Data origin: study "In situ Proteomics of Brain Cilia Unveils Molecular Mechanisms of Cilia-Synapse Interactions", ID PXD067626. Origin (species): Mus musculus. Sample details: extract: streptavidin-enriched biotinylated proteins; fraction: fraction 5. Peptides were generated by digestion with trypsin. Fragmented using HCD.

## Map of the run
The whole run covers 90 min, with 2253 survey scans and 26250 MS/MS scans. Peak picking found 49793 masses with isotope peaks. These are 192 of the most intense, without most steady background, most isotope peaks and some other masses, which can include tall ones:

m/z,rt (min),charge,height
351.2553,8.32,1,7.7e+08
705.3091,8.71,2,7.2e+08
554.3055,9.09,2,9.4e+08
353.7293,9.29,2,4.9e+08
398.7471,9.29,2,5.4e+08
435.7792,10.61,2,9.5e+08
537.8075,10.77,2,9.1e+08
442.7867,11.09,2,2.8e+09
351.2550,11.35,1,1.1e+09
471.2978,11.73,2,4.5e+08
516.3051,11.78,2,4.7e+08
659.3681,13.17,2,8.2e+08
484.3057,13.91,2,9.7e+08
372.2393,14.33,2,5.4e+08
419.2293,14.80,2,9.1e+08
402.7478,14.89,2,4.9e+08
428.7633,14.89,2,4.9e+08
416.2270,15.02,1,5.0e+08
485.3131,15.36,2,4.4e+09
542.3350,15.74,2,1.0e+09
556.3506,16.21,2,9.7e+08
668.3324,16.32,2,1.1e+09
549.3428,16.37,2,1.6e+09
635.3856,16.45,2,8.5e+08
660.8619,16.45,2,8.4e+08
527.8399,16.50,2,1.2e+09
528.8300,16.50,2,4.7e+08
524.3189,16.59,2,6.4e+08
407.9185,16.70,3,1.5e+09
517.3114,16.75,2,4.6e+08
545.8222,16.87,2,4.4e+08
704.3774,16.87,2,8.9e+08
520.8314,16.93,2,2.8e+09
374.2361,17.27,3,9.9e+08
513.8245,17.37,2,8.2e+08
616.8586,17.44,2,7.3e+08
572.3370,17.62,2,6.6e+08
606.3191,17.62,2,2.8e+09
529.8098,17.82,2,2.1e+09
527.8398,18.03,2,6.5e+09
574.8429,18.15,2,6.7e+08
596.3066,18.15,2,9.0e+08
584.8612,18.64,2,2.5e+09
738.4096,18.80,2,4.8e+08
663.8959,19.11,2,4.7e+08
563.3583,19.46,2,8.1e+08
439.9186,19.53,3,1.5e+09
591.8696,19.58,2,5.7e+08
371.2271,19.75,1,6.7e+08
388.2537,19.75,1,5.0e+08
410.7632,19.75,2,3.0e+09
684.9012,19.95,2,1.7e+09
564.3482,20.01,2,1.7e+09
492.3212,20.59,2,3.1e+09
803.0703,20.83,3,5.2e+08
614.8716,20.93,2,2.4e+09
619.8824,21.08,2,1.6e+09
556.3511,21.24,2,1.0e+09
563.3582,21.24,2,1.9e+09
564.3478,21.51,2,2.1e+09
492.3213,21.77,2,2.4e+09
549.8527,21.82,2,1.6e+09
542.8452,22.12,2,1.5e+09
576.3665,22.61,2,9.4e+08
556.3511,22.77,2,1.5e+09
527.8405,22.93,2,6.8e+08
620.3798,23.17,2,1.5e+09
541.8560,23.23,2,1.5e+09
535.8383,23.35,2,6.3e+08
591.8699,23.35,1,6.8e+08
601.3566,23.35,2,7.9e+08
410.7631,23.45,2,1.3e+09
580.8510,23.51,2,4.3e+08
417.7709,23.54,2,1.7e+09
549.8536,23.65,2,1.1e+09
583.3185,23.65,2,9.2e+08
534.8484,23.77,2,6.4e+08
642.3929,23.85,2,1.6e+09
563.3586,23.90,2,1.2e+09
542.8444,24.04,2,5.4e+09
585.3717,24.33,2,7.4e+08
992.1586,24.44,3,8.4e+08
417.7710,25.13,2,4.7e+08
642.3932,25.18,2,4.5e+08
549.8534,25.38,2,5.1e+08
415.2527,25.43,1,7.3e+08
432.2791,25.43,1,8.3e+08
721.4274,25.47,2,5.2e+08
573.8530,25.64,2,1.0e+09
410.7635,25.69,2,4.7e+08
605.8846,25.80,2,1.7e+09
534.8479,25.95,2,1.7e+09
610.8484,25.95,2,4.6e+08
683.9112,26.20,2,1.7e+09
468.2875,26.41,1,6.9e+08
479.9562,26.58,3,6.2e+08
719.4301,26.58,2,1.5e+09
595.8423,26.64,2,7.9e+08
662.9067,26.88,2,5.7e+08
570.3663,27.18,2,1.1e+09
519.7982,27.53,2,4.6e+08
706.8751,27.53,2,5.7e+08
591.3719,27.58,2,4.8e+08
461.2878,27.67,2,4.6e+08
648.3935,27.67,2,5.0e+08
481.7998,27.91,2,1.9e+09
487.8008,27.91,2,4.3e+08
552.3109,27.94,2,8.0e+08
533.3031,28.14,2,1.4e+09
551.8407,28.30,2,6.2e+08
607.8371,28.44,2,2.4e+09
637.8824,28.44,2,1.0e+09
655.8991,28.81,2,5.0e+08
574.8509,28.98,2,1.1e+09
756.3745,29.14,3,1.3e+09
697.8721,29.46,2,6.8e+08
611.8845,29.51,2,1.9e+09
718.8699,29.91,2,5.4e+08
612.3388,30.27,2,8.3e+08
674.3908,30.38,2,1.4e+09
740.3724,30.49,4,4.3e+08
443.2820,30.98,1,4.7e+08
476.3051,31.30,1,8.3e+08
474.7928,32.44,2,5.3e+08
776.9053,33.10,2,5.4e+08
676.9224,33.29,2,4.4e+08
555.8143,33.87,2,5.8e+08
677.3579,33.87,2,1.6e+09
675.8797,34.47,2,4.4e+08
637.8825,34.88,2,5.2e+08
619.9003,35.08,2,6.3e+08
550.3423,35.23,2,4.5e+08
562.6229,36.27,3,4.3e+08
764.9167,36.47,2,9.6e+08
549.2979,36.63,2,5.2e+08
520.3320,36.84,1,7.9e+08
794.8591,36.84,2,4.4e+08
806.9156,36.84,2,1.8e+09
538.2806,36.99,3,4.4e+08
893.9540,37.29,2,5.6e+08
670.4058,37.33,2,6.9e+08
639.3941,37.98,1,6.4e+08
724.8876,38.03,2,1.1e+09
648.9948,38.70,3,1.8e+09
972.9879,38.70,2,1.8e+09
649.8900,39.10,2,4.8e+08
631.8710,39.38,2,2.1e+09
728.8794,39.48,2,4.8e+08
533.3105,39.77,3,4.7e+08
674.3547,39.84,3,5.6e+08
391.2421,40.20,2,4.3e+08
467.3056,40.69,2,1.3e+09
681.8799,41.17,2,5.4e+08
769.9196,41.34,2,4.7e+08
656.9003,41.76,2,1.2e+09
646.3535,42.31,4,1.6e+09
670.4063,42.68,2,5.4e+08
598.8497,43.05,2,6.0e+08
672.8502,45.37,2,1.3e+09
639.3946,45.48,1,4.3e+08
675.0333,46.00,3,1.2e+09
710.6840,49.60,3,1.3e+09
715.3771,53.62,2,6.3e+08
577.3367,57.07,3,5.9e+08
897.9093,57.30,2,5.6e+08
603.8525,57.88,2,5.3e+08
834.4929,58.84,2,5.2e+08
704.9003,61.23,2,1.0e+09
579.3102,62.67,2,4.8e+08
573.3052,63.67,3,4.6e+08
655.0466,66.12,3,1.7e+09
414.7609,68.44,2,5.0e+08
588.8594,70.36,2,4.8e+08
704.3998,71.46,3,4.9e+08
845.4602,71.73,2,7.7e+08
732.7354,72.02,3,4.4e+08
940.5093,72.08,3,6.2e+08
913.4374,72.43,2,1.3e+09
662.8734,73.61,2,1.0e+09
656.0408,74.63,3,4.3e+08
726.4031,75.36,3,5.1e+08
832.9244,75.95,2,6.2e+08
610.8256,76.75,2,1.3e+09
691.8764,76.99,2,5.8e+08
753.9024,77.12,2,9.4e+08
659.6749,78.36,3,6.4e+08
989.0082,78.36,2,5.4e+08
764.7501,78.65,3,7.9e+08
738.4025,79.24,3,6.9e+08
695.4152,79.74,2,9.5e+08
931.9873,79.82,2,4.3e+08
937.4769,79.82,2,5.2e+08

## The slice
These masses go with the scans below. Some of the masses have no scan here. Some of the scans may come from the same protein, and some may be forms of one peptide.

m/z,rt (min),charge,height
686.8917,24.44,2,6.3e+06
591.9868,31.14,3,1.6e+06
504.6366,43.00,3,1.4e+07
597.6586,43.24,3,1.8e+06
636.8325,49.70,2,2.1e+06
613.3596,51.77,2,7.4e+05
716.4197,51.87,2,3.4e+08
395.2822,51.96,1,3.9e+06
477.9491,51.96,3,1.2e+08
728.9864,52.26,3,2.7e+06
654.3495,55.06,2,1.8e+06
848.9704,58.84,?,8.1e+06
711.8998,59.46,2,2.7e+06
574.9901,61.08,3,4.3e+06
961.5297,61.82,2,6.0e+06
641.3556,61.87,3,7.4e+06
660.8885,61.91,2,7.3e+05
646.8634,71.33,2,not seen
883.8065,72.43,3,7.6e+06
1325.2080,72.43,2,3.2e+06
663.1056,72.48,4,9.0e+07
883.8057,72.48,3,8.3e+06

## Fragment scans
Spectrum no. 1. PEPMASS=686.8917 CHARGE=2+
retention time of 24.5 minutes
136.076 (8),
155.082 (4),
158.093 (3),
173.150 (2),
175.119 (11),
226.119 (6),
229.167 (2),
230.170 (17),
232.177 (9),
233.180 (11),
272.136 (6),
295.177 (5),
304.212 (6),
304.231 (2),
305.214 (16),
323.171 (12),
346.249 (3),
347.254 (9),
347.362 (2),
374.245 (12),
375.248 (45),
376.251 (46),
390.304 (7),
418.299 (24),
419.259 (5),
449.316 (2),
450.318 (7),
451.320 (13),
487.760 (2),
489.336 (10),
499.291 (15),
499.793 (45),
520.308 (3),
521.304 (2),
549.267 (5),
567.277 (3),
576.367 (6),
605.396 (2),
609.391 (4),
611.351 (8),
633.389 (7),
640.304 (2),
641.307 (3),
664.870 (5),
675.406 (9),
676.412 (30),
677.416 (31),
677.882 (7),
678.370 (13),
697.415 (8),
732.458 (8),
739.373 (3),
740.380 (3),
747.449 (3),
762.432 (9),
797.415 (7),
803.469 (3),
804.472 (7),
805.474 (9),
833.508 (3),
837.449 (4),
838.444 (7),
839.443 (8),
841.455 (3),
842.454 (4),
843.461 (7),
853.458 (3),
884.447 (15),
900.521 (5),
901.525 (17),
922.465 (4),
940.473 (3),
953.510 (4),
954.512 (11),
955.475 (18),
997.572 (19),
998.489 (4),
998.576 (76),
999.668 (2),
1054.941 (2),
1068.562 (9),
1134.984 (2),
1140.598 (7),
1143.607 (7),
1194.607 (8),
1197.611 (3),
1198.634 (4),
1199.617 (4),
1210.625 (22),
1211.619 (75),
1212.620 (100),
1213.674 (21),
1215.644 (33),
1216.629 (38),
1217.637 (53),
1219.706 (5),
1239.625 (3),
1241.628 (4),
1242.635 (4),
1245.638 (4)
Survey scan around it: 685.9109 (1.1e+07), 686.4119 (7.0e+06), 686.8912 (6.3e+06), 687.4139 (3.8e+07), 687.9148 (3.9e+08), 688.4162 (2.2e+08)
Ion assignments: 451.320: y1, 611.351: y2, 797.415: y4, 884.447: y5, 955.475: y6, 418.299: b1, 489.336: b2, 576.367: b3, 633.389: b4, 762.432: b5, 922.465: b6, 390.304: a1, 605.396: a4, 677.882: precursor-H2O 2+, 305.214: cleaved tag
Rank 1: (+304.21)-LASGEC(+57.02)K(+304.21)
Match confidence: 0.90
Source protein: Disintegrin and metalloproteinase domain-containing protein 22 (Adam22, Q9R1V6)
Another precursor seems to contribute: (+304.21)-NTIVTSYNR, 2+, precursor 686.38. Ions: 175.119: y1, 520.308: b2, 640.304: y5, 732.458: b4, 739.373: y6, 833.508: b5, 953.510: y8

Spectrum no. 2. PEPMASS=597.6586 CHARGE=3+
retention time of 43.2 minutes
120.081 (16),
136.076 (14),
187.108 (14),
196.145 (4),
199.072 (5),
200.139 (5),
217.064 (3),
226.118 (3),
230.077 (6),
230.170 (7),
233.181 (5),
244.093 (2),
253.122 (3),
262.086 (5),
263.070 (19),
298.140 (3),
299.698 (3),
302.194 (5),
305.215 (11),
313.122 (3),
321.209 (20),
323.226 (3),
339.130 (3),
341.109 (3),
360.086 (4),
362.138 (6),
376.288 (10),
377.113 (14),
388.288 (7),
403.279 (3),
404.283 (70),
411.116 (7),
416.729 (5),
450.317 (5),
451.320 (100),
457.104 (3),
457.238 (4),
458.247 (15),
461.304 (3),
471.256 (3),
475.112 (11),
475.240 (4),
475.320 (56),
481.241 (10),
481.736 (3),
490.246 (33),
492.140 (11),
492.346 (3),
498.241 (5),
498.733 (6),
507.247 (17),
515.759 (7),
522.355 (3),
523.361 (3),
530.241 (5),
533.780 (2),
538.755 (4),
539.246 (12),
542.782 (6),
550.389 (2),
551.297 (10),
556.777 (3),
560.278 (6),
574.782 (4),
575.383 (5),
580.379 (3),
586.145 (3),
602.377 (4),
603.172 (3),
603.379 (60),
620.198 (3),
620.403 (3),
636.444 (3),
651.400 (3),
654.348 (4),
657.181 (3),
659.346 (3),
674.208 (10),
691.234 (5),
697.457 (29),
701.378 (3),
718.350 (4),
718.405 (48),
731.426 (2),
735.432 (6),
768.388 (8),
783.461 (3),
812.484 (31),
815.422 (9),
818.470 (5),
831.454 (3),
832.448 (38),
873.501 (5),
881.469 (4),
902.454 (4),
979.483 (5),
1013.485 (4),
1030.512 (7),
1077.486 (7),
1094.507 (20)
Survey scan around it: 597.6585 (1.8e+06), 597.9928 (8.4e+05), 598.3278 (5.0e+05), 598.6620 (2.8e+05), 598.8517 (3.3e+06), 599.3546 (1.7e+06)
Ion assignments: 451.320: y1, 299.698: y2 2+, 697.457: y3, 812.484: y4, 404.283: b1, 475.320: b2, 603.379: b3, 718.405: b4, 832.448: b5, 979.483: b6, 1094.507: b7, 580.379: y2-H2O, 471.256: y5-H2O 2+, 701.378: b4-NH3, 815.422: b5-NH3, 1030.512: b7-CH4SO, 1077.486: b7-NH3, 376.288: a1, 575.383: a3, 230.077: internal DN, 244.093: internal QD, 262.086: internal NM(+15.99), 263.070: internal M(+15.99)D, 362.138: internal M(+15.99)DV, 377.113: internal DNM(+15.99), 492.140: internal DNM(+15.99)D, 120.081: imm(F), 305.215: cleaved tag
Rank 1: (+304.21)-VAQDNM(+15.99)DVFK(+304.21)
Match confidence: 0.99
Source protein: Catenin alpha-2 (Ctnna2, Q61301)

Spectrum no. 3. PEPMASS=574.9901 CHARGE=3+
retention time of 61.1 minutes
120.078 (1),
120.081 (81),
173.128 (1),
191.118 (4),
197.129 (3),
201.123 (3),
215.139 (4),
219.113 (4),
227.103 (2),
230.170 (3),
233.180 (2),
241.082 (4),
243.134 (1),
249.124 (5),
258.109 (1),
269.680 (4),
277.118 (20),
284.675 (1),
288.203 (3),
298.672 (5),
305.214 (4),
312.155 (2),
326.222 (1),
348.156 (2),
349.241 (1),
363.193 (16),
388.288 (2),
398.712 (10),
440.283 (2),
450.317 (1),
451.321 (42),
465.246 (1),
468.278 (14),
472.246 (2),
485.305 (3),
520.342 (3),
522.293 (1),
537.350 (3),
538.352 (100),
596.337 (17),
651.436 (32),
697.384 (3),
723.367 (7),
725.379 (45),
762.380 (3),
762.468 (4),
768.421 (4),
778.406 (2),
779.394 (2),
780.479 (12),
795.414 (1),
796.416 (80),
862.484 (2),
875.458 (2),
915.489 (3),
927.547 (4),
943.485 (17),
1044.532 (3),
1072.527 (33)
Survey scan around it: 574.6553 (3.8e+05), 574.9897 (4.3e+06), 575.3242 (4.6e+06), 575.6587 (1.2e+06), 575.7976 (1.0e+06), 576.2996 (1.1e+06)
Ion assignments: 451.321: y1, 538.352: y2, 269.680: y2 2+, 651.436: y3, 326.222: y3 2+, 780.479: y4, 927.547: y5, 468.278: b1, 596.337: b2, 725.379: b3, 796.416: b4, 943.485: b5, 1072.527: b6, 520.342: y2-H2O, 762.468: y4-H2O, 778.406: b4-H2O, 779.394: b4-NH3, 440.283: a1, 697.384: a3, 768.421: a4, 915.489: a5, 1044.532: a6, 173.128: internal IS-CO, 191.118: internal AF-CO, 201.123: internal IS, 215.139: internal EI-CO, 219.113: internal AF, 243.134: internal EI, 249.124: internal FE-CO, 258.109: internal QE, 277.118: internal FE, 348.156: internal EAF, 120.081: imm(F), 305.214: cleaved tag
Rank 1: (+304.21)-YQEAFEISK(+304.21)
Match confidence: 0.99
Source protein: 14-3-3 protein zeta/delta (Ywhaz, P63101) (or a close relative)

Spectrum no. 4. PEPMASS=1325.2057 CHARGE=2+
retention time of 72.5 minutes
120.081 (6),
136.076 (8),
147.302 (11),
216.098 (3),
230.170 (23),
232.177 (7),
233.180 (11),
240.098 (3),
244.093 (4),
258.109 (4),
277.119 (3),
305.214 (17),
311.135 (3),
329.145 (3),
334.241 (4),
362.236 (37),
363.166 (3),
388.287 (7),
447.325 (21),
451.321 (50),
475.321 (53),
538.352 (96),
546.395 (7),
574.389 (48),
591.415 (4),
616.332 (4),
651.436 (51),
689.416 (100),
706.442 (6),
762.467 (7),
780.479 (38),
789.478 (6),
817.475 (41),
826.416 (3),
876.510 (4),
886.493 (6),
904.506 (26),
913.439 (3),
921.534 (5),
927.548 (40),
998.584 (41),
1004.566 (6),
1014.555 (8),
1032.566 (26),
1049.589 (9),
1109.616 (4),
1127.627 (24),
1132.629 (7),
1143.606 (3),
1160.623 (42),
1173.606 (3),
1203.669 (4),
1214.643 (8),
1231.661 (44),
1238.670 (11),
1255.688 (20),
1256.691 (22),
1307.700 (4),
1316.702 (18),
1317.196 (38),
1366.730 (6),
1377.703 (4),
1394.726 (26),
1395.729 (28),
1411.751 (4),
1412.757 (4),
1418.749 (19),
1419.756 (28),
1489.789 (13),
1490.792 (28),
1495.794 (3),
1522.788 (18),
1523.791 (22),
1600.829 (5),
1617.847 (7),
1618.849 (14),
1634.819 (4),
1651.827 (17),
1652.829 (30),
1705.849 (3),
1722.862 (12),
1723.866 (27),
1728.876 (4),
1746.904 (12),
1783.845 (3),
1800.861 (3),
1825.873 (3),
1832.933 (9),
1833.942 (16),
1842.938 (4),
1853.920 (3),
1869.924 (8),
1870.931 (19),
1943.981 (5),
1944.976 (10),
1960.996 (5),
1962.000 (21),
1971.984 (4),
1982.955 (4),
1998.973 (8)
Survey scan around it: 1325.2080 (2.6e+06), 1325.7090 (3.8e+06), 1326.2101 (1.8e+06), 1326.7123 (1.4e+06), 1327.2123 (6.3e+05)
Against scan 3, this peptide measures about 926.45 Da heavier. Recurring here: that scan's y1, y2, y3, y4 and y5. Moved by the same mass: scan 3's b1 to 1394.726 (b10 here), b2 to 1522.788 (b11 here), b3 to 1651.827 (b12 here), b4 to 1722.862 (b13 here), b5 to 1869.924 (b14 here).
Ion assignments: 451.321: y1, 538.352: y2, 651.436: y3, 780.479: y4, 927.548: y5, 998.584: y6, 1127.627: y7, 1255.688: y8, 1418.749: y9, 1489.789: y10, 1617.847: y11, 1832.933: y13, 1960.996: y14, 362.236: b1, 475.321: b2, 574.389: b3, 689.416: b4, 817.475: b5, 904.506: b6, 1032.566: b7, 1160.623: b8, 1231.661: b9, 1394.726: b10, 1522.788: b11, 1651.827: b12, 1722.862: b13, 1869.924: b14, 1998.973: b15, 762.467: y4-H2O, 1109.616: y7-H2O, 1238.670: y8-NH3, 1600.829: y11-NH3, 1728.876: y12-NH3, 1943.981: y14-NH3, 886.493: b6-H2O, 1014.555: b7-H2O, 1143.606: b8-NH3, 1214.643: b9-NH3, 1377.703: b10-NH3, 1705.849: b13-NH3, 334.241: a1, 447.325: a2, 546.395: a3, 789.478: a5, 876.510: a6, 1004.566: a7, 1132.629: a8, 1203.669: a9, 1366.730: a10, 1316.702: precursor-NH3 2+, 216.098: internal QS, 240.098: internal QE-H2O, 244.093: internal DQ, 258.109: internal QE, 277.119: internal FE, 311.135: internal QEA-H2O, 329.145: internal QEA, 363.166: internal QAY, 120.081: imm(F), 136.076: imm(Y), 305.214: cleaved tag, 1256.691: y8 isotope, 1317.196: precursor-NH3 2+ isotope, 1395.729: b10 isotope, 1419.756: y9 isotope, 1523.791: b11 isotope, 1618.849: y11 isotope, 1652.829: b12 isotope, 1833.942: y13 isotope, 1944.976: y14-NH3 isotope
Rank 1: (+304.21)-GIVDQSQQAYQEAFEISK(+304.21)
Match confidence: 0.99
Source protein: 14-3-3 protein zeta/delta (Ywhaz, P63101)

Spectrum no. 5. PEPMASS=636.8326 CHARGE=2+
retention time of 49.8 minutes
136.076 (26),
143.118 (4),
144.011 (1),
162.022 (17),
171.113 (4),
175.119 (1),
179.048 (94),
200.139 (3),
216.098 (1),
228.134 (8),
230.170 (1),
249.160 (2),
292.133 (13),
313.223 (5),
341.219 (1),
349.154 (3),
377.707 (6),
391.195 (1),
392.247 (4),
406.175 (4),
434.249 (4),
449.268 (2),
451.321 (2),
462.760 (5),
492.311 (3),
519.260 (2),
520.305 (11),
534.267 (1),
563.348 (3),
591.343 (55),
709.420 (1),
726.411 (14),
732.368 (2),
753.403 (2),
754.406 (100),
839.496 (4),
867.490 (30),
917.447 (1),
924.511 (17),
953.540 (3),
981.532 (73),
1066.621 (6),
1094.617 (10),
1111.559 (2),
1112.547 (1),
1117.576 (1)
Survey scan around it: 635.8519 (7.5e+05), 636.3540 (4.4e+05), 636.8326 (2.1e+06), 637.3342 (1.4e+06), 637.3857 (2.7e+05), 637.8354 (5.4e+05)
Ion assignments: 179.048: y1, 292.133: y2, 349.154: y3, 406.175: y4, 519.260: y5, 392.247: b1, 449.268: b2, 520.305: b3, 591.343: b4, 754.406: b5, 867.490: b6, 924.511: b7, 981.532: b8, 1094.617: b9, 492.311: a3, 563.348: a4, 726.411: a5, 839.496: a6, 953.540: a8, 1066.621: a9, 143.118: internal IG-CO, 171.113: internal IG, 228.134: internal IGG, 341.219: internal IGGI, 391.195: internal YIGG, 136.076: imm(Y)
Rank 1: (+304.21)-SGAAYIGGIC(+57.02)
Match confidence: 0.99
Source protein: Disintegrin and metalloproteinase domain-containing protein 22 (Adam22, Q9R1V6)

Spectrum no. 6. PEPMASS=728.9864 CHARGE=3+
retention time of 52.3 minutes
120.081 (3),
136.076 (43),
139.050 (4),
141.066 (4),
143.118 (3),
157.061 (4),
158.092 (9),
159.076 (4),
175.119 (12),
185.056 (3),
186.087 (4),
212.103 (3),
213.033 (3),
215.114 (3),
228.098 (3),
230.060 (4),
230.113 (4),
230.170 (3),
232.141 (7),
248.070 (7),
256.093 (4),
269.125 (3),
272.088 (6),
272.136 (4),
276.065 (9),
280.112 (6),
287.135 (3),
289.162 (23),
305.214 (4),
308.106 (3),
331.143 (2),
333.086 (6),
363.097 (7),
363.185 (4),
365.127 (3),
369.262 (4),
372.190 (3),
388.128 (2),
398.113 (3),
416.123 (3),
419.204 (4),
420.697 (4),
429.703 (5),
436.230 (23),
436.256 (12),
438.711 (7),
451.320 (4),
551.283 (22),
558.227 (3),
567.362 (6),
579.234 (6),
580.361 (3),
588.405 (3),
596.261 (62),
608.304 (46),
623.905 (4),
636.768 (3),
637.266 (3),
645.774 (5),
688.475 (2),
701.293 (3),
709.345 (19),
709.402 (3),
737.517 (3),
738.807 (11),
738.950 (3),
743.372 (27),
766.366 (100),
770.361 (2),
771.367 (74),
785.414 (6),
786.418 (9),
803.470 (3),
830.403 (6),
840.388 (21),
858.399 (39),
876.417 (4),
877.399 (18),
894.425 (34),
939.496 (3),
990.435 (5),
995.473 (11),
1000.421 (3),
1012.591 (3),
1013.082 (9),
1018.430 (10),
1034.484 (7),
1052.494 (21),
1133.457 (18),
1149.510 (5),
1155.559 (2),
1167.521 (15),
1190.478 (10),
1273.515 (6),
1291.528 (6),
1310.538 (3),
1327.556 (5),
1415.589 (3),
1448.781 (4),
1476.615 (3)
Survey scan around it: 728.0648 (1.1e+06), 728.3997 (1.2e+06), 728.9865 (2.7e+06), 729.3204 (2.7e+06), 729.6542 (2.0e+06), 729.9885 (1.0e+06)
Ion assignments: 175.119: y1, 232.141: y2, 289.162: y3, 436.230: y4, 596.261: y5, 709.345: y6, 766.366: y7, 894.425: y8, 995.473: y9, 1052.494: y10, 1167.521: y11, 1327.556: y12, 436.256: b1, 551.283: b2, 608.304: b3, 771.367: b4, 858.399: b5, 1018.430: b6, 1133.457: b7, 1190.478: b8, 1291.528: b9, 1476.615: b11, 158.092: y1-NH3, 215.114: y2-NH3, 272.136: y3-NH3, 419.204: y4-NH3, 579.234: y5-NH3, 877.399: y8-NH3, 1034.484: y10-H2O, 1149.510: y11-H2O, 840.388: b5-H2O, 1000.421: b6-H2O, 1273.515: b9-H2O, 743.372: a4, 830.403: a5, 990.435: a6, 141.066: internal GT-H2O, 159.076: internal GT, 186.087: internal QG, 212.103: internal TQ-H2O, 230.060: internal SC(+57.02)-H2O, 230.113: internal TQ, 248.070: internal SC(+57.02), 269.125: internal GTQ-H2O, 276.065: internal C(+57.02)D, 280.112: internal C(+57.02)F-CO, 287.135: internal GTQ, 308.106: internal C(+57.02)F, 331.143: internal GIC(+57.02), 333.086: internal C(+57.02)DG, 363.097: internal SC(+57.02)D, 365.127: internal C(+57.02)FG, 120.081: imm(F), 136.076: imm(Y), 305.214: cleaved tag
Rank 1: (+304.21)-MDGYSC(+57.02)DGTQGIC(+57.02)FGGR
Match confidence: 0.99
Source protein: Disintegrin and metalloproteinase domain-containing protein 22 (Adam22, Q9R1V6)

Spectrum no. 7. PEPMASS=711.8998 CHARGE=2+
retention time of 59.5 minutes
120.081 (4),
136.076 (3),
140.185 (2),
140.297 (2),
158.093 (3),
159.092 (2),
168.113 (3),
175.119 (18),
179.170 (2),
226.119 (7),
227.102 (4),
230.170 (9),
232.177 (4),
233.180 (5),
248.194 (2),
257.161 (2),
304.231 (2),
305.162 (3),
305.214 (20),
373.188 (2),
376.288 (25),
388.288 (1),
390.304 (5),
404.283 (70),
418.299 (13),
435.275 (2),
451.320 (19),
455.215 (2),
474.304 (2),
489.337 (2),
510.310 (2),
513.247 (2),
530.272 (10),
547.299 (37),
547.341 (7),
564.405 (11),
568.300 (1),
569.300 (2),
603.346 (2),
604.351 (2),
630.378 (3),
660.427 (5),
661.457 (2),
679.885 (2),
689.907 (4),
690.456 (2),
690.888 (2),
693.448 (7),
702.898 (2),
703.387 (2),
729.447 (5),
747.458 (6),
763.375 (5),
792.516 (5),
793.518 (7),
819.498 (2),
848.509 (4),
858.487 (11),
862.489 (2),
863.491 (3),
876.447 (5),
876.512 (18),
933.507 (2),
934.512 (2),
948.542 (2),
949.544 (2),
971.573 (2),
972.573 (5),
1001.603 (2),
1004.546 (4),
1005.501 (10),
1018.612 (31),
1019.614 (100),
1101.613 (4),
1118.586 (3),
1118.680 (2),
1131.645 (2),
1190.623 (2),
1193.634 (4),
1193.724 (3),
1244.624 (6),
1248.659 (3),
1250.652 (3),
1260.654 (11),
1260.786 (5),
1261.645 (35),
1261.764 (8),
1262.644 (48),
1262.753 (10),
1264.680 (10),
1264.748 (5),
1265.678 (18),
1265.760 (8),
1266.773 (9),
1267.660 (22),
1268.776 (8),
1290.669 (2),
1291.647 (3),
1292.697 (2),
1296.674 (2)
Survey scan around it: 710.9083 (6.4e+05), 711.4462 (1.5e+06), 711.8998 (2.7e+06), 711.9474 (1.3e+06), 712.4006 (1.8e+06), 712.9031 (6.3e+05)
Ion assignments: 175.119: y1, 547.299: y4, 763.375: y6, 1005.501: y8, 418.299: b1, 547.341: b2, 660.427: b3, 747.458: b4, 1101.613: b7, 158.093: y1-NH3, 305.162: y2-NH3, 530.272: y4-NH3, 373.188: y6-H2O 2+, 729.447: b4-H2O, 858.487: b5-H2O, 390.304: a1, 702.898: precursor-H2O 2+, 703.387: precursor-NH3 2+, 120.081: imm(F), 305.214: cleaved tag
Rank 1: (+304.21)-LELSEPQFR
Match confidence: 0.99
Source protein: Autophagy-related protein 2 homolog A (Atg2a, Q6P4T0)
Another precursor seems to contribute: (+304.21)-VPEVELK(+304.21), 2+, precursor 711.45. Ions: 451.320: y1, 564.405: y2, 630.378: b3, 693.448: y3, 792.516: y4, 971.573: b6, 1018.612: y6

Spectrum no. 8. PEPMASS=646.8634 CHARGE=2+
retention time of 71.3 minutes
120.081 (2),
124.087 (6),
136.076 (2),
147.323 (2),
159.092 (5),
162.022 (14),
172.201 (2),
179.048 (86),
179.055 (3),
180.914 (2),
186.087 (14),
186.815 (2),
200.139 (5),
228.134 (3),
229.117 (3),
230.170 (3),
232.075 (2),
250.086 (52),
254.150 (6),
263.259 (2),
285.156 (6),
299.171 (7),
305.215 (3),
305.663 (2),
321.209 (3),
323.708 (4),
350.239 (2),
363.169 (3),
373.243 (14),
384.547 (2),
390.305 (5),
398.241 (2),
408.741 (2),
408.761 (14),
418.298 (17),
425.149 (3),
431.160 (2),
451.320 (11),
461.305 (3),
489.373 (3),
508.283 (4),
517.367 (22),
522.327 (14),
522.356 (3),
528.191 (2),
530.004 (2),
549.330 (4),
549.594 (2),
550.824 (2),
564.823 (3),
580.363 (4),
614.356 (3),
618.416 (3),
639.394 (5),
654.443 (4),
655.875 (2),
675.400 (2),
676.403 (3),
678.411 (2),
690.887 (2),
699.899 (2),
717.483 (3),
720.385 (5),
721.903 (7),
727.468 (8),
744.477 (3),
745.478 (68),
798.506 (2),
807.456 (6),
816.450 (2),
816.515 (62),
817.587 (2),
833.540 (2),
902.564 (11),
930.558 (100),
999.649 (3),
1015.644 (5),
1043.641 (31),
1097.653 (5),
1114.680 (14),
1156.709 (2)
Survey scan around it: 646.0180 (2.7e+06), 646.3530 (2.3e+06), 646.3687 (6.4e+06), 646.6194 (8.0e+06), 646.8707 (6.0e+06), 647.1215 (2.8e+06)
Ion assignments: 179.048: y1, 250.086: y2, 363.169: y3, 418.298: b1, 517.367: b2, 745.478: b4, 816.515: b5, 930.558: b6, 1043.641: b7, 1114.680: b8, 232.075: y2-H2O, 727.468: b4-H2O, 798.506: b5-H2O, 1097.653: b8-NH3, 390.305: a1, 489.373: a2, 618.416: a3, 717.483: a4, 902.564: a6, 1015.644: a7, 186.087: internal AN, 200.139: internal NL-CO, 228.134: internal NL, 229.117: internal VE, 285.156: internal VAN, 299.171: internal ANL, 398.241: internal VANL, 305.215: cleaved tag
Rank 1: (+304.21)-LVEVANLAC(+57.02)
Match confidence: 0.99
Source protein: Catenin alpha-2 (Ctnna2, Q61301) (or a close relative)

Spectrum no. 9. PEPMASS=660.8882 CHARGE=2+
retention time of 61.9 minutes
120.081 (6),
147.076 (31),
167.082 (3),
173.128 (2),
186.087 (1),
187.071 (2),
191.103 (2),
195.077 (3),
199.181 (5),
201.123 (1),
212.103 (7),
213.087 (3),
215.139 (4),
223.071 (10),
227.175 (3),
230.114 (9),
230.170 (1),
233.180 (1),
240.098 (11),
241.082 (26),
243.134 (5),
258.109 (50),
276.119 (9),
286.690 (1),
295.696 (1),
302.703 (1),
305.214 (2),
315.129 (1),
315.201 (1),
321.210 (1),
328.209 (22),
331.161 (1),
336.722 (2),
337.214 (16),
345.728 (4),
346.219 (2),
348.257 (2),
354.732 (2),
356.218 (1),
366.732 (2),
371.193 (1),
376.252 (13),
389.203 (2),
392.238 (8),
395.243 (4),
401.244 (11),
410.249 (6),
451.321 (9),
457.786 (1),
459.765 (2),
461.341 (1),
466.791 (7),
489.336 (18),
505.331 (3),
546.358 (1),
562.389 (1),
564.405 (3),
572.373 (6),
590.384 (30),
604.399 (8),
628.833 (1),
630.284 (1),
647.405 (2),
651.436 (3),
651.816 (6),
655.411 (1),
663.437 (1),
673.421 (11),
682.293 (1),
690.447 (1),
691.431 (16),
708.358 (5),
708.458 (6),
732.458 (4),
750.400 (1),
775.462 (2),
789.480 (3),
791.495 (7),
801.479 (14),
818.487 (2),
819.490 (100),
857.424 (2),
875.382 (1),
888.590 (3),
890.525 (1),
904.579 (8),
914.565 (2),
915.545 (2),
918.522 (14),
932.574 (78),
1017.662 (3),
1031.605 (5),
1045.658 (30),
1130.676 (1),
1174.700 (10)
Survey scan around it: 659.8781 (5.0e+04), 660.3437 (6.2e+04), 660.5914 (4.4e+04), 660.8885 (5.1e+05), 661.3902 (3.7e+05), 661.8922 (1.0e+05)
Ion assignments: 147.076: y1, 276.119: y2, 389.203: y3, 376.252: b1, 489.336: b2, 590.384: b3, 691.431: b4, 819.490: b5, 932.574: b6, 1045.658: b7, 1174.700: b8, 258.109: y2-H2O, 371.193: y3-H2O, 572.373: b3-H2O, 673.421: b4-H2O, 801.479: b5-H2O, 914.565: b6-H2O, 915.545: b6-NH3, 348.257: a1, 461.341: a2, 562.389: a3, 663.437: a4, 791.495: a5, 904.579: a6, 1017.662: a7, 199.181: internal LI-CO, 212.103: internal TQ-H2O, 215.139: internal LT, 227.175: internal LI, 230.114: internal TQ, 243.134: internal IE, 331.161: internal TTQ, 356.218: internal LIE, 305.214: cleaved tag
Rank 1: (+304.21)-ALTTQLIEQ
Match confidence: 0.99
Source protein: Thimet oligopeptidase (Thop1, Q8C1A5)

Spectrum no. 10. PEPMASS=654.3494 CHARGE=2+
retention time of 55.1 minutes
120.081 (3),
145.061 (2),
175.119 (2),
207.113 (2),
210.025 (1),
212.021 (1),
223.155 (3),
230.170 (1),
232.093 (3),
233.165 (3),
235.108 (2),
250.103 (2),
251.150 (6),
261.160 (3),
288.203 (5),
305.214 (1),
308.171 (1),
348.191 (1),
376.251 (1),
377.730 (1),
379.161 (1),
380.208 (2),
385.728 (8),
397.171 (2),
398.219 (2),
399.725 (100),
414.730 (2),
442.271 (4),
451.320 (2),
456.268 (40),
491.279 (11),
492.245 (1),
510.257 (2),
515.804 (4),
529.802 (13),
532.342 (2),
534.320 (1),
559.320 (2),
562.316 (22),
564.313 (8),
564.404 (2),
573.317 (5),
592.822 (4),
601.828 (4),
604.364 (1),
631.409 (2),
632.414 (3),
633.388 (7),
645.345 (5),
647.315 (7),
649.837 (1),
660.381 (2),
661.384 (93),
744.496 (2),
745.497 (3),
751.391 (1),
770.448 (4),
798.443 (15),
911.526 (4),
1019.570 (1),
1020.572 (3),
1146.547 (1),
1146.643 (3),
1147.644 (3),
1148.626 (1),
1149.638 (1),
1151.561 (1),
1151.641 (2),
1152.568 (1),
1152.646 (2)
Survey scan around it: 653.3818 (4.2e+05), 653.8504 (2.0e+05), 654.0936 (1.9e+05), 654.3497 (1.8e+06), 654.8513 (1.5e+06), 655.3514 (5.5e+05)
Ion assignments: 250.103: y3, 397.171: y4, 510.257: y5, 647.315: y6, 376.251: b1, 491.279: b2, 562.316: b3, 661.384: b4, 798.443: b5, 399.725: b5 2+, 911.526: b6, 456.268: b6 2+, 529.802: b7 2+, 573.317: b8 2+, 601.828: b9 2+, 145.061: y2-H2O, 232.093: y3-H2O, 379.161: y4-H2O, 492.245: y5-H2O, 564.313: b8-H2O 2+, 592.822: b9-H2O 2+, 534.320: a3, 633.388: a4, 770.448: a5, 645.345: precursor-H2O 2+, 207.113: internal FS-CO, 223.155: internal HL-CO, 233.165: internal LF-CO, 235.108: internal FS, 251.150: internal HL, 261.160: internal LF, 308.171: internal AVH, 348.191: internal LFS, 398.219: internal HLF, 120.081: imm(F), 305.214: cleaved tag
Rank 1: (+304.21)-ADAVHLFSGS
Match confidence: 0.99
Source protein: Disintegrin and metalloproteinase domain-containing protein 22 (Adam22, Q9R1V6)

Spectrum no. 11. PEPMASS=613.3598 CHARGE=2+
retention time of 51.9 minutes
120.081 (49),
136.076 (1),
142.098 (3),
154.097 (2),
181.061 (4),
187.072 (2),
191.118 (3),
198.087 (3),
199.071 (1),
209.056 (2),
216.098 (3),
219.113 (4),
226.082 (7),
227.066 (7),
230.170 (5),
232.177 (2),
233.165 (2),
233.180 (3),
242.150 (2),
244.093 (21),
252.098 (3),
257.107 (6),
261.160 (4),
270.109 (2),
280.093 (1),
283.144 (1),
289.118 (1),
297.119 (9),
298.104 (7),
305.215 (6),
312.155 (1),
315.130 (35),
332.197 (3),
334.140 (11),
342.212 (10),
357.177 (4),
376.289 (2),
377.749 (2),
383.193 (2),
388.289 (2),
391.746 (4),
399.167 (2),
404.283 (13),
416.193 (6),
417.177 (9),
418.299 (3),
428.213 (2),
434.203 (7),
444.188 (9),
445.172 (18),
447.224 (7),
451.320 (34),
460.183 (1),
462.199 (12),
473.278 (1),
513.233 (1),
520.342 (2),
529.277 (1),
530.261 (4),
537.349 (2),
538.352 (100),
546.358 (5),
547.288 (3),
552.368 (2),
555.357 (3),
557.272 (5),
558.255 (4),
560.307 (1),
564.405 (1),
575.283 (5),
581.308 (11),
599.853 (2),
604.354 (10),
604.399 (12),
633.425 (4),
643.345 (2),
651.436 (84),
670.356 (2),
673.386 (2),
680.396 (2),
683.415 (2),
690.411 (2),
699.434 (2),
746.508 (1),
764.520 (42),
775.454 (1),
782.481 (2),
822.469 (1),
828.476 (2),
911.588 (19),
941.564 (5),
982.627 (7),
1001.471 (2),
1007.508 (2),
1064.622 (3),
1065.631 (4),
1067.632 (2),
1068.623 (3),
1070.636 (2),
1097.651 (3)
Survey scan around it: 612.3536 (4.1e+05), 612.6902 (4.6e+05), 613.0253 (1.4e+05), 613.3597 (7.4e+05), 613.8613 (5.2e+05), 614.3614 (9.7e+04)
Ion assignments: 451.320: y1, 538.352: y2, 651.436: y3, 764.520: y4, 911.588: y5, 982.627: y6, 1097.651: y7, 244.093: b2, 315.130: b3, 462.199: b4, 575.283: b5, 520.342: y2-H2O, 633.425: y3-H2O, 746.508: y4-H2O, 226.082: b2-H2O, 227.066: b2-NH3, 297.119: b3-H2O, 298.104: b3-NH3, 444.188: b4-H2O, 445.172: b4-NH3, 557.272: b5-H2O, 558.255: b5-NH3, 670.356: b6-H2O, 216.098: a2, 434.203: a4, 547.288: a5, 604.354: precursor-H2O 2+, 187.072: internal DA, 191.118: internal AF-CO, 219.113: internal AF, 233.165: internal FL-CO, 261.160: internal FL, 332.197: internal AFL, 334.140: internal DAF, 447.224: internal DAFL, 120.081: imm(F), 305.215: cleaved tag
Rank 1: QDAFLLSK(+304.21)
Match confidence: 0.99
Source protein: Thimet oligopeptidase (Thop1, Q8C1A5)

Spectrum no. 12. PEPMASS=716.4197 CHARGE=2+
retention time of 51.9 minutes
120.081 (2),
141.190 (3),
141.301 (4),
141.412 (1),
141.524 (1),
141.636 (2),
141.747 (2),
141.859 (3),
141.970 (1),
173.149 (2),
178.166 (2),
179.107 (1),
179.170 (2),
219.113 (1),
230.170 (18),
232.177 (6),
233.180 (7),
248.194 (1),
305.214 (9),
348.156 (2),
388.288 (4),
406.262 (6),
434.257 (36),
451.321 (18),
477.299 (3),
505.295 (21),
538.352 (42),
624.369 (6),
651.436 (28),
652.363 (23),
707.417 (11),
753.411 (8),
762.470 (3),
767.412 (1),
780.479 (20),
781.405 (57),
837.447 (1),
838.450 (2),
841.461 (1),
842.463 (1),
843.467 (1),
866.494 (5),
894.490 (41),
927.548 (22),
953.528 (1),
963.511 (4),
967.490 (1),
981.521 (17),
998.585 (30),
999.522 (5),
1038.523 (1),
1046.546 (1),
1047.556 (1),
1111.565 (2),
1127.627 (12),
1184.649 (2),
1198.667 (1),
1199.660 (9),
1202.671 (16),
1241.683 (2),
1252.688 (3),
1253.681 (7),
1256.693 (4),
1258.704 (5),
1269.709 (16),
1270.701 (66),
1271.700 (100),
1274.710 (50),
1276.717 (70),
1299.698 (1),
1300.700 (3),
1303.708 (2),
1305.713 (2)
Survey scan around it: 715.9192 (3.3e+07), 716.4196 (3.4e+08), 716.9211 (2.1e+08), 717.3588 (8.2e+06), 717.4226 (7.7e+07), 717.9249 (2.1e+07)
Against scan 3, the neutral mass is about 291.12 Da lighter. Recurring here: scan 3's y1, y2, y3, y4 and y5. Shifted by that mass: scan 3's b3 to 434.257 (b1 here), b4 to 505.295 (b2 here), b5 to 652.363 (b3 here), b6 to 781.405 (b4 here).
Ion assignments: 451.321: y1, 538.352: y2, 651.436: y3, 780.479: y4, 927.548: y5, 998.585: y6, 434.257: b1, 505.295: b2, 652.363: b3, 781.405: b4, 894.490: b5, 981.521: b6, 762.470: y4-H2O, 963.511: b6-H2O, 406.262: a1, 477.299: a2, 624.369: a3, 753.411: a4, 866.494: a5, 953.528: a6, 707.417: precursor-H2O 2+, 219.113: internal AF, 348.156: internal AFE, 120.081: imm(F), 305.214: cleaved tag
Rank 1: (+304.21)-EAFEISK(+304.21)
Match confidence: 0.99
Source protein: 14-3-3 protein zeta/delta (Ywhaz, P63101) (or a close relative)

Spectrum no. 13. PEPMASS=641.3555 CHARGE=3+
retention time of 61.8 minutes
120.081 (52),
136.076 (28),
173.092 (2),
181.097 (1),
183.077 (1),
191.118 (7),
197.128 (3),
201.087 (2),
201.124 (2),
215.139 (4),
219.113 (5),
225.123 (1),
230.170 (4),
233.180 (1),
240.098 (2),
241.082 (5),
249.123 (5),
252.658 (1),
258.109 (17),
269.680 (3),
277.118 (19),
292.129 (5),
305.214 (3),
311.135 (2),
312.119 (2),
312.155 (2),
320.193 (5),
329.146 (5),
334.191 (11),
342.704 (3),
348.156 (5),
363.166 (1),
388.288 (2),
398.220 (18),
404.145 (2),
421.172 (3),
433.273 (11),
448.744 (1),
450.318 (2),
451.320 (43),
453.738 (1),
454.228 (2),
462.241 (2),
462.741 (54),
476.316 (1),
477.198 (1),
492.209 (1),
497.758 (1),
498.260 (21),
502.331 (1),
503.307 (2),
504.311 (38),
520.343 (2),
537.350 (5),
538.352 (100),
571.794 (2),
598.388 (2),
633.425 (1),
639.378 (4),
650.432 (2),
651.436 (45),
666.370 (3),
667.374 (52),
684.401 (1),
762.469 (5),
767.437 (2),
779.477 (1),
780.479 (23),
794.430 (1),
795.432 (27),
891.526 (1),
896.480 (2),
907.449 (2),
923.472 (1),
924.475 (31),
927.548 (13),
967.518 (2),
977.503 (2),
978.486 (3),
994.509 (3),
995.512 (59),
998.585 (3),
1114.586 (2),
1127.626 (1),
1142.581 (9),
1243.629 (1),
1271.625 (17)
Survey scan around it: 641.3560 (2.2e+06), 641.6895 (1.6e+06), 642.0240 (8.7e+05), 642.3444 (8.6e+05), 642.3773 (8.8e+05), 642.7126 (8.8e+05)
Compared with scan 3, the neutral mass is about 199.10 Da heavier. Recurring here: that scan's y1, y2, y2 2+, y3, y4 and y5. Moved by the same mass: scan 3's b1 to 667.374 (b3 here), b2 to 795.432 (b4 here), b3 to 924.475 (b5 here), b4 to 995.512 (b6 here), b5 to 1142.581 (b7 here).
Ion assignments: 451.320: y1, 538.352: y2, 269.680: y2 2+, 651.436: y3, 780.479: y4, 927.548: y5, 998.585: y6, 1127.626: y7, 433.273: b1, 504.311: b2, 667.374: b3, 795.432: b4, 924.475: b5, 995.512: b6, 1142.581: b7, 1271.625: b8, 520.343: y2-H2O, 633.425: y3-H2O, 762.469: y4-H2O, 907.449: b5-NH3, 977.503: b6-H2O, 978.486: b6-NH3, 476.316: a2, 639.378: a3, 767.437: a4, 896.480: a5, 967.518: a6, 1114.586: a7, 1243.629: a8, 173.092: internal EA-CO, 183.077: internal EA-H2O, 191.118: internal AF-CO, 201.087: internal EA, 201.124: internal IS, 219.113: internal AF, 240.098: internal QE-H2O, 249.123: internal FE-CO, 258.109: internal QE, 277.118: internal FE, 292.129: internal YQ, 311.135: internal QEA-H2O, 329.146: internal QEA, 348.156: internal EAF, 363.166: internal AYQ, 421.172: internal YQE, 477.198: internal EAFE, 492.209: internal AYQE, 120.081: imm(F), 136.076: imm(Y), 305.214: cleaved tag
Rank 1: (+304.21)-QAYQEAFEISK(+304.21)
Match confidence: 0.99
Source protein: 14-3-3 protein zeta/delta (Ywhaz, P63101) (or a close relative)

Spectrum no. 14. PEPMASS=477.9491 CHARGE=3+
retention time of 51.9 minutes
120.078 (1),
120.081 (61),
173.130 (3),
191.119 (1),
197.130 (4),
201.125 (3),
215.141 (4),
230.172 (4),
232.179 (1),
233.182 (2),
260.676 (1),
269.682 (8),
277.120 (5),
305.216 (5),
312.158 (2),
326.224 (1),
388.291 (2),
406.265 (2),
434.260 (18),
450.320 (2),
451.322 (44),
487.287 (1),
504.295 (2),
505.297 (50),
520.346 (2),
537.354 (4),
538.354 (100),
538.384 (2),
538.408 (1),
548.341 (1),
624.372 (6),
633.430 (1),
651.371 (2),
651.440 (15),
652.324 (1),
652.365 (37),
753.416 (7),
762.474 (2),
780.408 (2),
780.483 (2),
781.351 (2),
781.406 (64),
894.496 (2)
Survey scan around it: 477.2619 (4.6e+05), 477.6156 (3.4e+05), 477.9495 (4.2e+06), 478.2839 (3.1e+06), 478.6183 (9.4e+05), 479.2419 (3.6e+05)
Same neutral mass as scan 12, in a different charge state and at about the same time. The peaks in common include scan 12's b2, b3, b4, b5, y1, y2, y3 and y4.
Ion assignments: 451.322: y1, 538.354: y2, 269.682: y2 2+, 651.440: y3, 326.224: y3 2+, 780.483: y4, 434.260: b1, 505.297: b2, 652.365: b3, 781.406: b4, 894.496: b5, 520.346: y2-H2O, 260.676: y2-H2O 2+, 633.430: y3-H2O, 762.474: y4-H2O, 487.287: b2-H2O, 406.265: a1, 624.372: a3, 753.416: a4, 173.130: internal IS-CO, 201.125: internal IS, 277.120: internal FE, 120.081: imm(F), 305.216: cleaved tag
Rank 1: (+304.21)-EAFEISK(+304.21)
Match confidence: 0.99
Source protein: 14-3-3 protein zeta/delta (Ywhaz, P63101) (or a close relative)

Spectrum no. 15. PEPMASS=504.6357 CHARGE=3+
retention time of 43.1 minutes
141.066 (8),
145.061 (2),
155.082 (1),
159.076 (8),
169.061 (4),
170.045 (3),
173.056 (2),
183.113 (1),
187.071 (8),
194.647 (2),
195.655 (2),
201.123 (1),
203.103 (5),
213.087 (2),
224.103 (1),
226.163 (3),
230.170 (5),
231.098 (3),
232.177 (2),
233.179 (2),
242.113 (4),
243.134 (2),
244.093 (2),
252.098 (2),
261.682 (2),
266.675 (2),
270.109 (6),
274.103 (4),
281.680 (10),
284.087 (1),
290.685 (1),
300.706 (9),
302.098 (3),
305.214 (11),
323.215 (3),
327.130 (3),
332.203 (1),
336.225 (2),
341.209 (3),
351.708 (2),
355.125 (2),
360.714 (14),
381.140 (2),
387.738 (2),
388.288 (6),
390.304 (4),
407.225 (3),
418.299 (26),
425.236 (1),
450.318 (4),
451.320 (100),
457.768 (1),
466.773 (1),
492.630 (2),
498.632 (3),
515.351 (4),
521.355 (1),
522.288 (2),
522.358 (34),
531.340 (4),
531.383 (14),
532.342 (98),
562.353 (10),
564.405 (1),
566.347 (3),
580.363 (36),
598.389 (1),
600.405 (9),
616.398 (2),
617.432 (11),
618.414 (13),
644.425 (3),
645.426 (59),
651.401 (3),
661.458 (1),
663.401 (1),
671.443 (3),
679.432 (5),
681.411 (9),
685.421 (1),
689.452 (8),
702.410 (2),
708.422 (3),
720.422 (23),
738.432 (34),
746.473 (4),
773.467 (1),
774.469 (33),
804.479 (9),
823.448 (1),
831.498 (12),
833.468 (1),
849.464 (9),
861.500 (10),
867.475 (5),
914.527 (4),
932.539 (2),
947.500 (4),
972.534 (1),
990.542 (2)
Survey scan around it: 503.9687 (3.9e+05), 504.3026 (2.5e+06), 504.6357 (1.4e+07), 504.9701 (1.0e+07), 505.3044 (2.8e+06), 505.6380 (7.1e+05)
Ion assignments: 451.320: y1, 226.163: y1 2+, 580.363: y2, 290.685: y2 2+, 681.411: y3, 341.209: y3 2+, 738.432: y4, 867.475: y5, 418.299: b1, 532.342: b2, 645.426: b3, 774.469: b4, 932.539: b6, 562.353: y2-H2O, 281.680: y2-H2O 2+, 663.401: y3-H2O, 332.203: y3-H2O 2+, 720.422: y4-H2O, 360.714: y4-H2O 2+, 849.464: y5-H2O, 425.236: y5-H2O 2+, 914.527: b6-H2O, 390.304: a1, 617.432: a3, 746.473: a4, 498.632: precursor-H2O 3+, 141.066: internal GT-H2O, 159.076: internal GT, 169.061: internal EG-H2O, 187.071: internal EG, 203.103: internal TE-CO, 213.087: internal TE-H2O, 231.098: internal TE, 243.134: internal IE, 305.214: cleaved tag
Rank 1: (+304.21)-LNIEGTEK(+304.21)
Match confidence: 0.99
Source protein: Disintegrin and metalloproteinase domain-containing protein 22 (Adam22, Q9R1V6)

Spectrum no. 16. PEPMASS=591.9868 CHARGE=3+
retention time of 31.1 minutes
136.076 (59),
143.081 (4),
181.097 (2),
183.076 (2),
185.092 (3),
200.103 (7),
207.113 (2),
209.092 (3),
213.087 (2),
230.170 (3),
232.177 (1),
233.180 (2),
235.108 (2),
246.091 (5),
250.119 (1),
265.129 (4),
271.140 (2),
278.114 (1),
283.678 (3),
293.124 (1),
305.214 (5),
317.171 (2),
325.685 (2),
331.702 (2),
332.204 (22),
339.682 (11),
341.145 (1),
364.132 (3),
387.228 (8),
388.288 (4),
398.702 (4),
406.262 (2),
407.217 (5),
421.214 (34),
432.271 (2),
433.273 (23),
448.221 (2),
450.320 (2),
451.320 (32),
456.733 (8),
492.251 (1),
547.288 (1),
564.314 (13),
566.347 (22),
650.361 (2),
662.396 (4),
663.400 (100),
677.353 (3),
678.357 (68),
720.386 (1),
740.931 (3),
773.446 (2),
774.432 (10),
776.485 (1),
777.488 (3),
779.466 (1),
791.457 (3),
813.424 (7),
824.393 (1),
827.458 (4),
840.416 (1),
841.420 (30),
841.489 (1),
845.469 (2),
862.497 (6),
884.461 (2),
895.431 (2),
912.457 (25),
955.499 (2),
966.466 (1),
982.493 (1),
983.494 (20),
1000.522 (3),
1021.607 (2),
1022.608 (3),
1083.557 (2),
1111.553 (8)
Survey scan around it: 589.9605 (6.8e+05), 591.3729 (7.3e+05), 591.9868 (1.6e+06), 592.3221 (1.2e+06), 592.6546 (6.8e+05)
Ion assignments: 451.320: y1, 566.347: y2, 283.678: y2 2+, 663.400: y3, 332.204: y3 2+, 791.457: y4, 862.497: y5, 433.273: b1, 564.314: b2, 678.357: b3, 841.420: b4, 912.457: b5, 983.494: b6, 1111.553: b7, 773.446: y4-H2O, 774.432: y4-NH3, 387.228: y4-H2O 2+, 845.469: y5-NH3, 547.288: b2-NH3, 824.393: b4-NH3, 895.431: b5-NH3, 966.466: b6-NH3, 650.361: a3, 813.424: a4, 884.461: a5, 955.499: a6, 1083.557: a7, 143.081: internal AA, 185.092: internal PD-CO, 200.103: internal AQ, 207.113: internal YA-CO, 213.087: internal PD, 235.108: internal YA, 246.091: internal MN, 250.119: internal NY-CO, 271.140: internal AAQ, 278.114: internal NY, 341.145: internal QPD, 136.076: imm(Y), 305.214: cleaved tag
Rank 1: (+304.21)-QMNYAAQPDK(+304.21)
Match confidence: 0.99
Source protein: Ras-related protein Rap-2a (Rap2a, Q80ZJ1)

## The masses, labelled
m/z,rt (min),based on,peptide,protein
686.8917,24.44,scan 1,(+304.21)-LASGEC(+57.02)K(+304.21),Adam22
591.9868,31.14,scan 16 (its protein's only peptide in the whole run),(+304.21)-QMNYAAQPDK(+304.21),Rap2a (rests on one peptide)
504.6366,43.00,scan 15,(+304.21)-LNIEGTEK(+304.21),Adam22
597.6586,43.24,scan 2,(+304.21)-VAQDNM(+15.99)DVFK(+304.21),Ctnna2
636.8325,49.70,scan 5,(+304.21)-SGAAYIGGIC(+57.02),Adam22
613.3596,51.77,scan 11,QDAFLLSK(+304.21),Thop1
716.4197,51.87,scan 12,(+304.21)-EAFEISK(+304.21),Ywhaz (or a close relative)
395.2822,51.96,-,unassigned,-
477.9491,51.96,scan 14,(+304.21)-EAFEISK(+304.21),Ywhaz (or a close relative)
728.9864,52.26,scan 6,(+304.21)-MDGYSC(+57.02)DGTQGIC(+57.02)FGGR,Adam22
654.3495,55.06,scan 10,(+304.21)-ADAVHLFSGS,Adam22
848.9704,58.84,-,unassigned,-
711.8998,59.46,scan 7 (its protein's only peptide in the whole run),(+304.21)-LELSEPQFR,Atg2a (rests on one peptide)
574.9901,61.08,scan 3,(+304.21)-YQEAFEISK(+304.21),Ywhaz (or a close relative)
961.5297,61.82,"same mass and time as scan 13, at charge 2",(+304.21)-QAYQEAFEISK(+304.21),Ywhaz (or a close relative)
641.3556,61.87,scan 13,(+304.21)-QAYQEAFEISK(+304.21),Ywhaz (or a close relative)
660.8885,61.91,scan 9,(+304.21)-ALTTQLIEQ,Thop1
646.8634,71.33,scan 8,(+304.21)-LVEVANLAC(+57.02),Ctnna2 (or a close relative)
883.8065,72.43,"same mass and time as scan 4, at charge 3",(+304.21)-GIVDQSQQAYQEAFEISK(+304.21),Ywhaz
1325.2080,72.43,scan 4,(+304.21)-GIVDQSQQAYQEAFEISK(+304.21),Ywhaz
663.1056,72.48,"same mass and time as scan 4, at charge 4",(+304.21)-GIVDQSQQAYQEAFEISK(+304.21),Ywhaz
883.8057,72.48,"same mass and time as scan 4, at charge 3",(+304.21)-GIVDQSQQAYQEAFEISK(+304.21),Ywhaz

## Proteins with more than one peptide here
- Scans 1, 5, 6, 10 and 15: 5 peptides of Disintegrin and metalloproteinase domain-containing protein 22 (Adam22, Q9R1V6). These scans cover residues 322-331, 338-347, 385-391, 528-544 and 571-578 of its 904 residues.
- Scans 2 and 8: 2 peptides of Catenin alpha-2 (Ctnna2, Q61301). These scans cover residues 428-436 and 477-486 of its 953 residues. 1 of the peptides could also come from a close relative.
- Scans 3, 4, 12, 13 and 14: 4 peptides of 14-3-3 protein zeta/delta (Ywhaz, P63101). These scans cover residues 140-157 of its 245 residues. 3 of the peptides could also come from a close relative.
- Scans 9 and 11: 2 peptides of Thimet oligopeptidase (Thop1, Q8C1A5). These scans cover residues 35-43 and 668-675 of its 687 residues.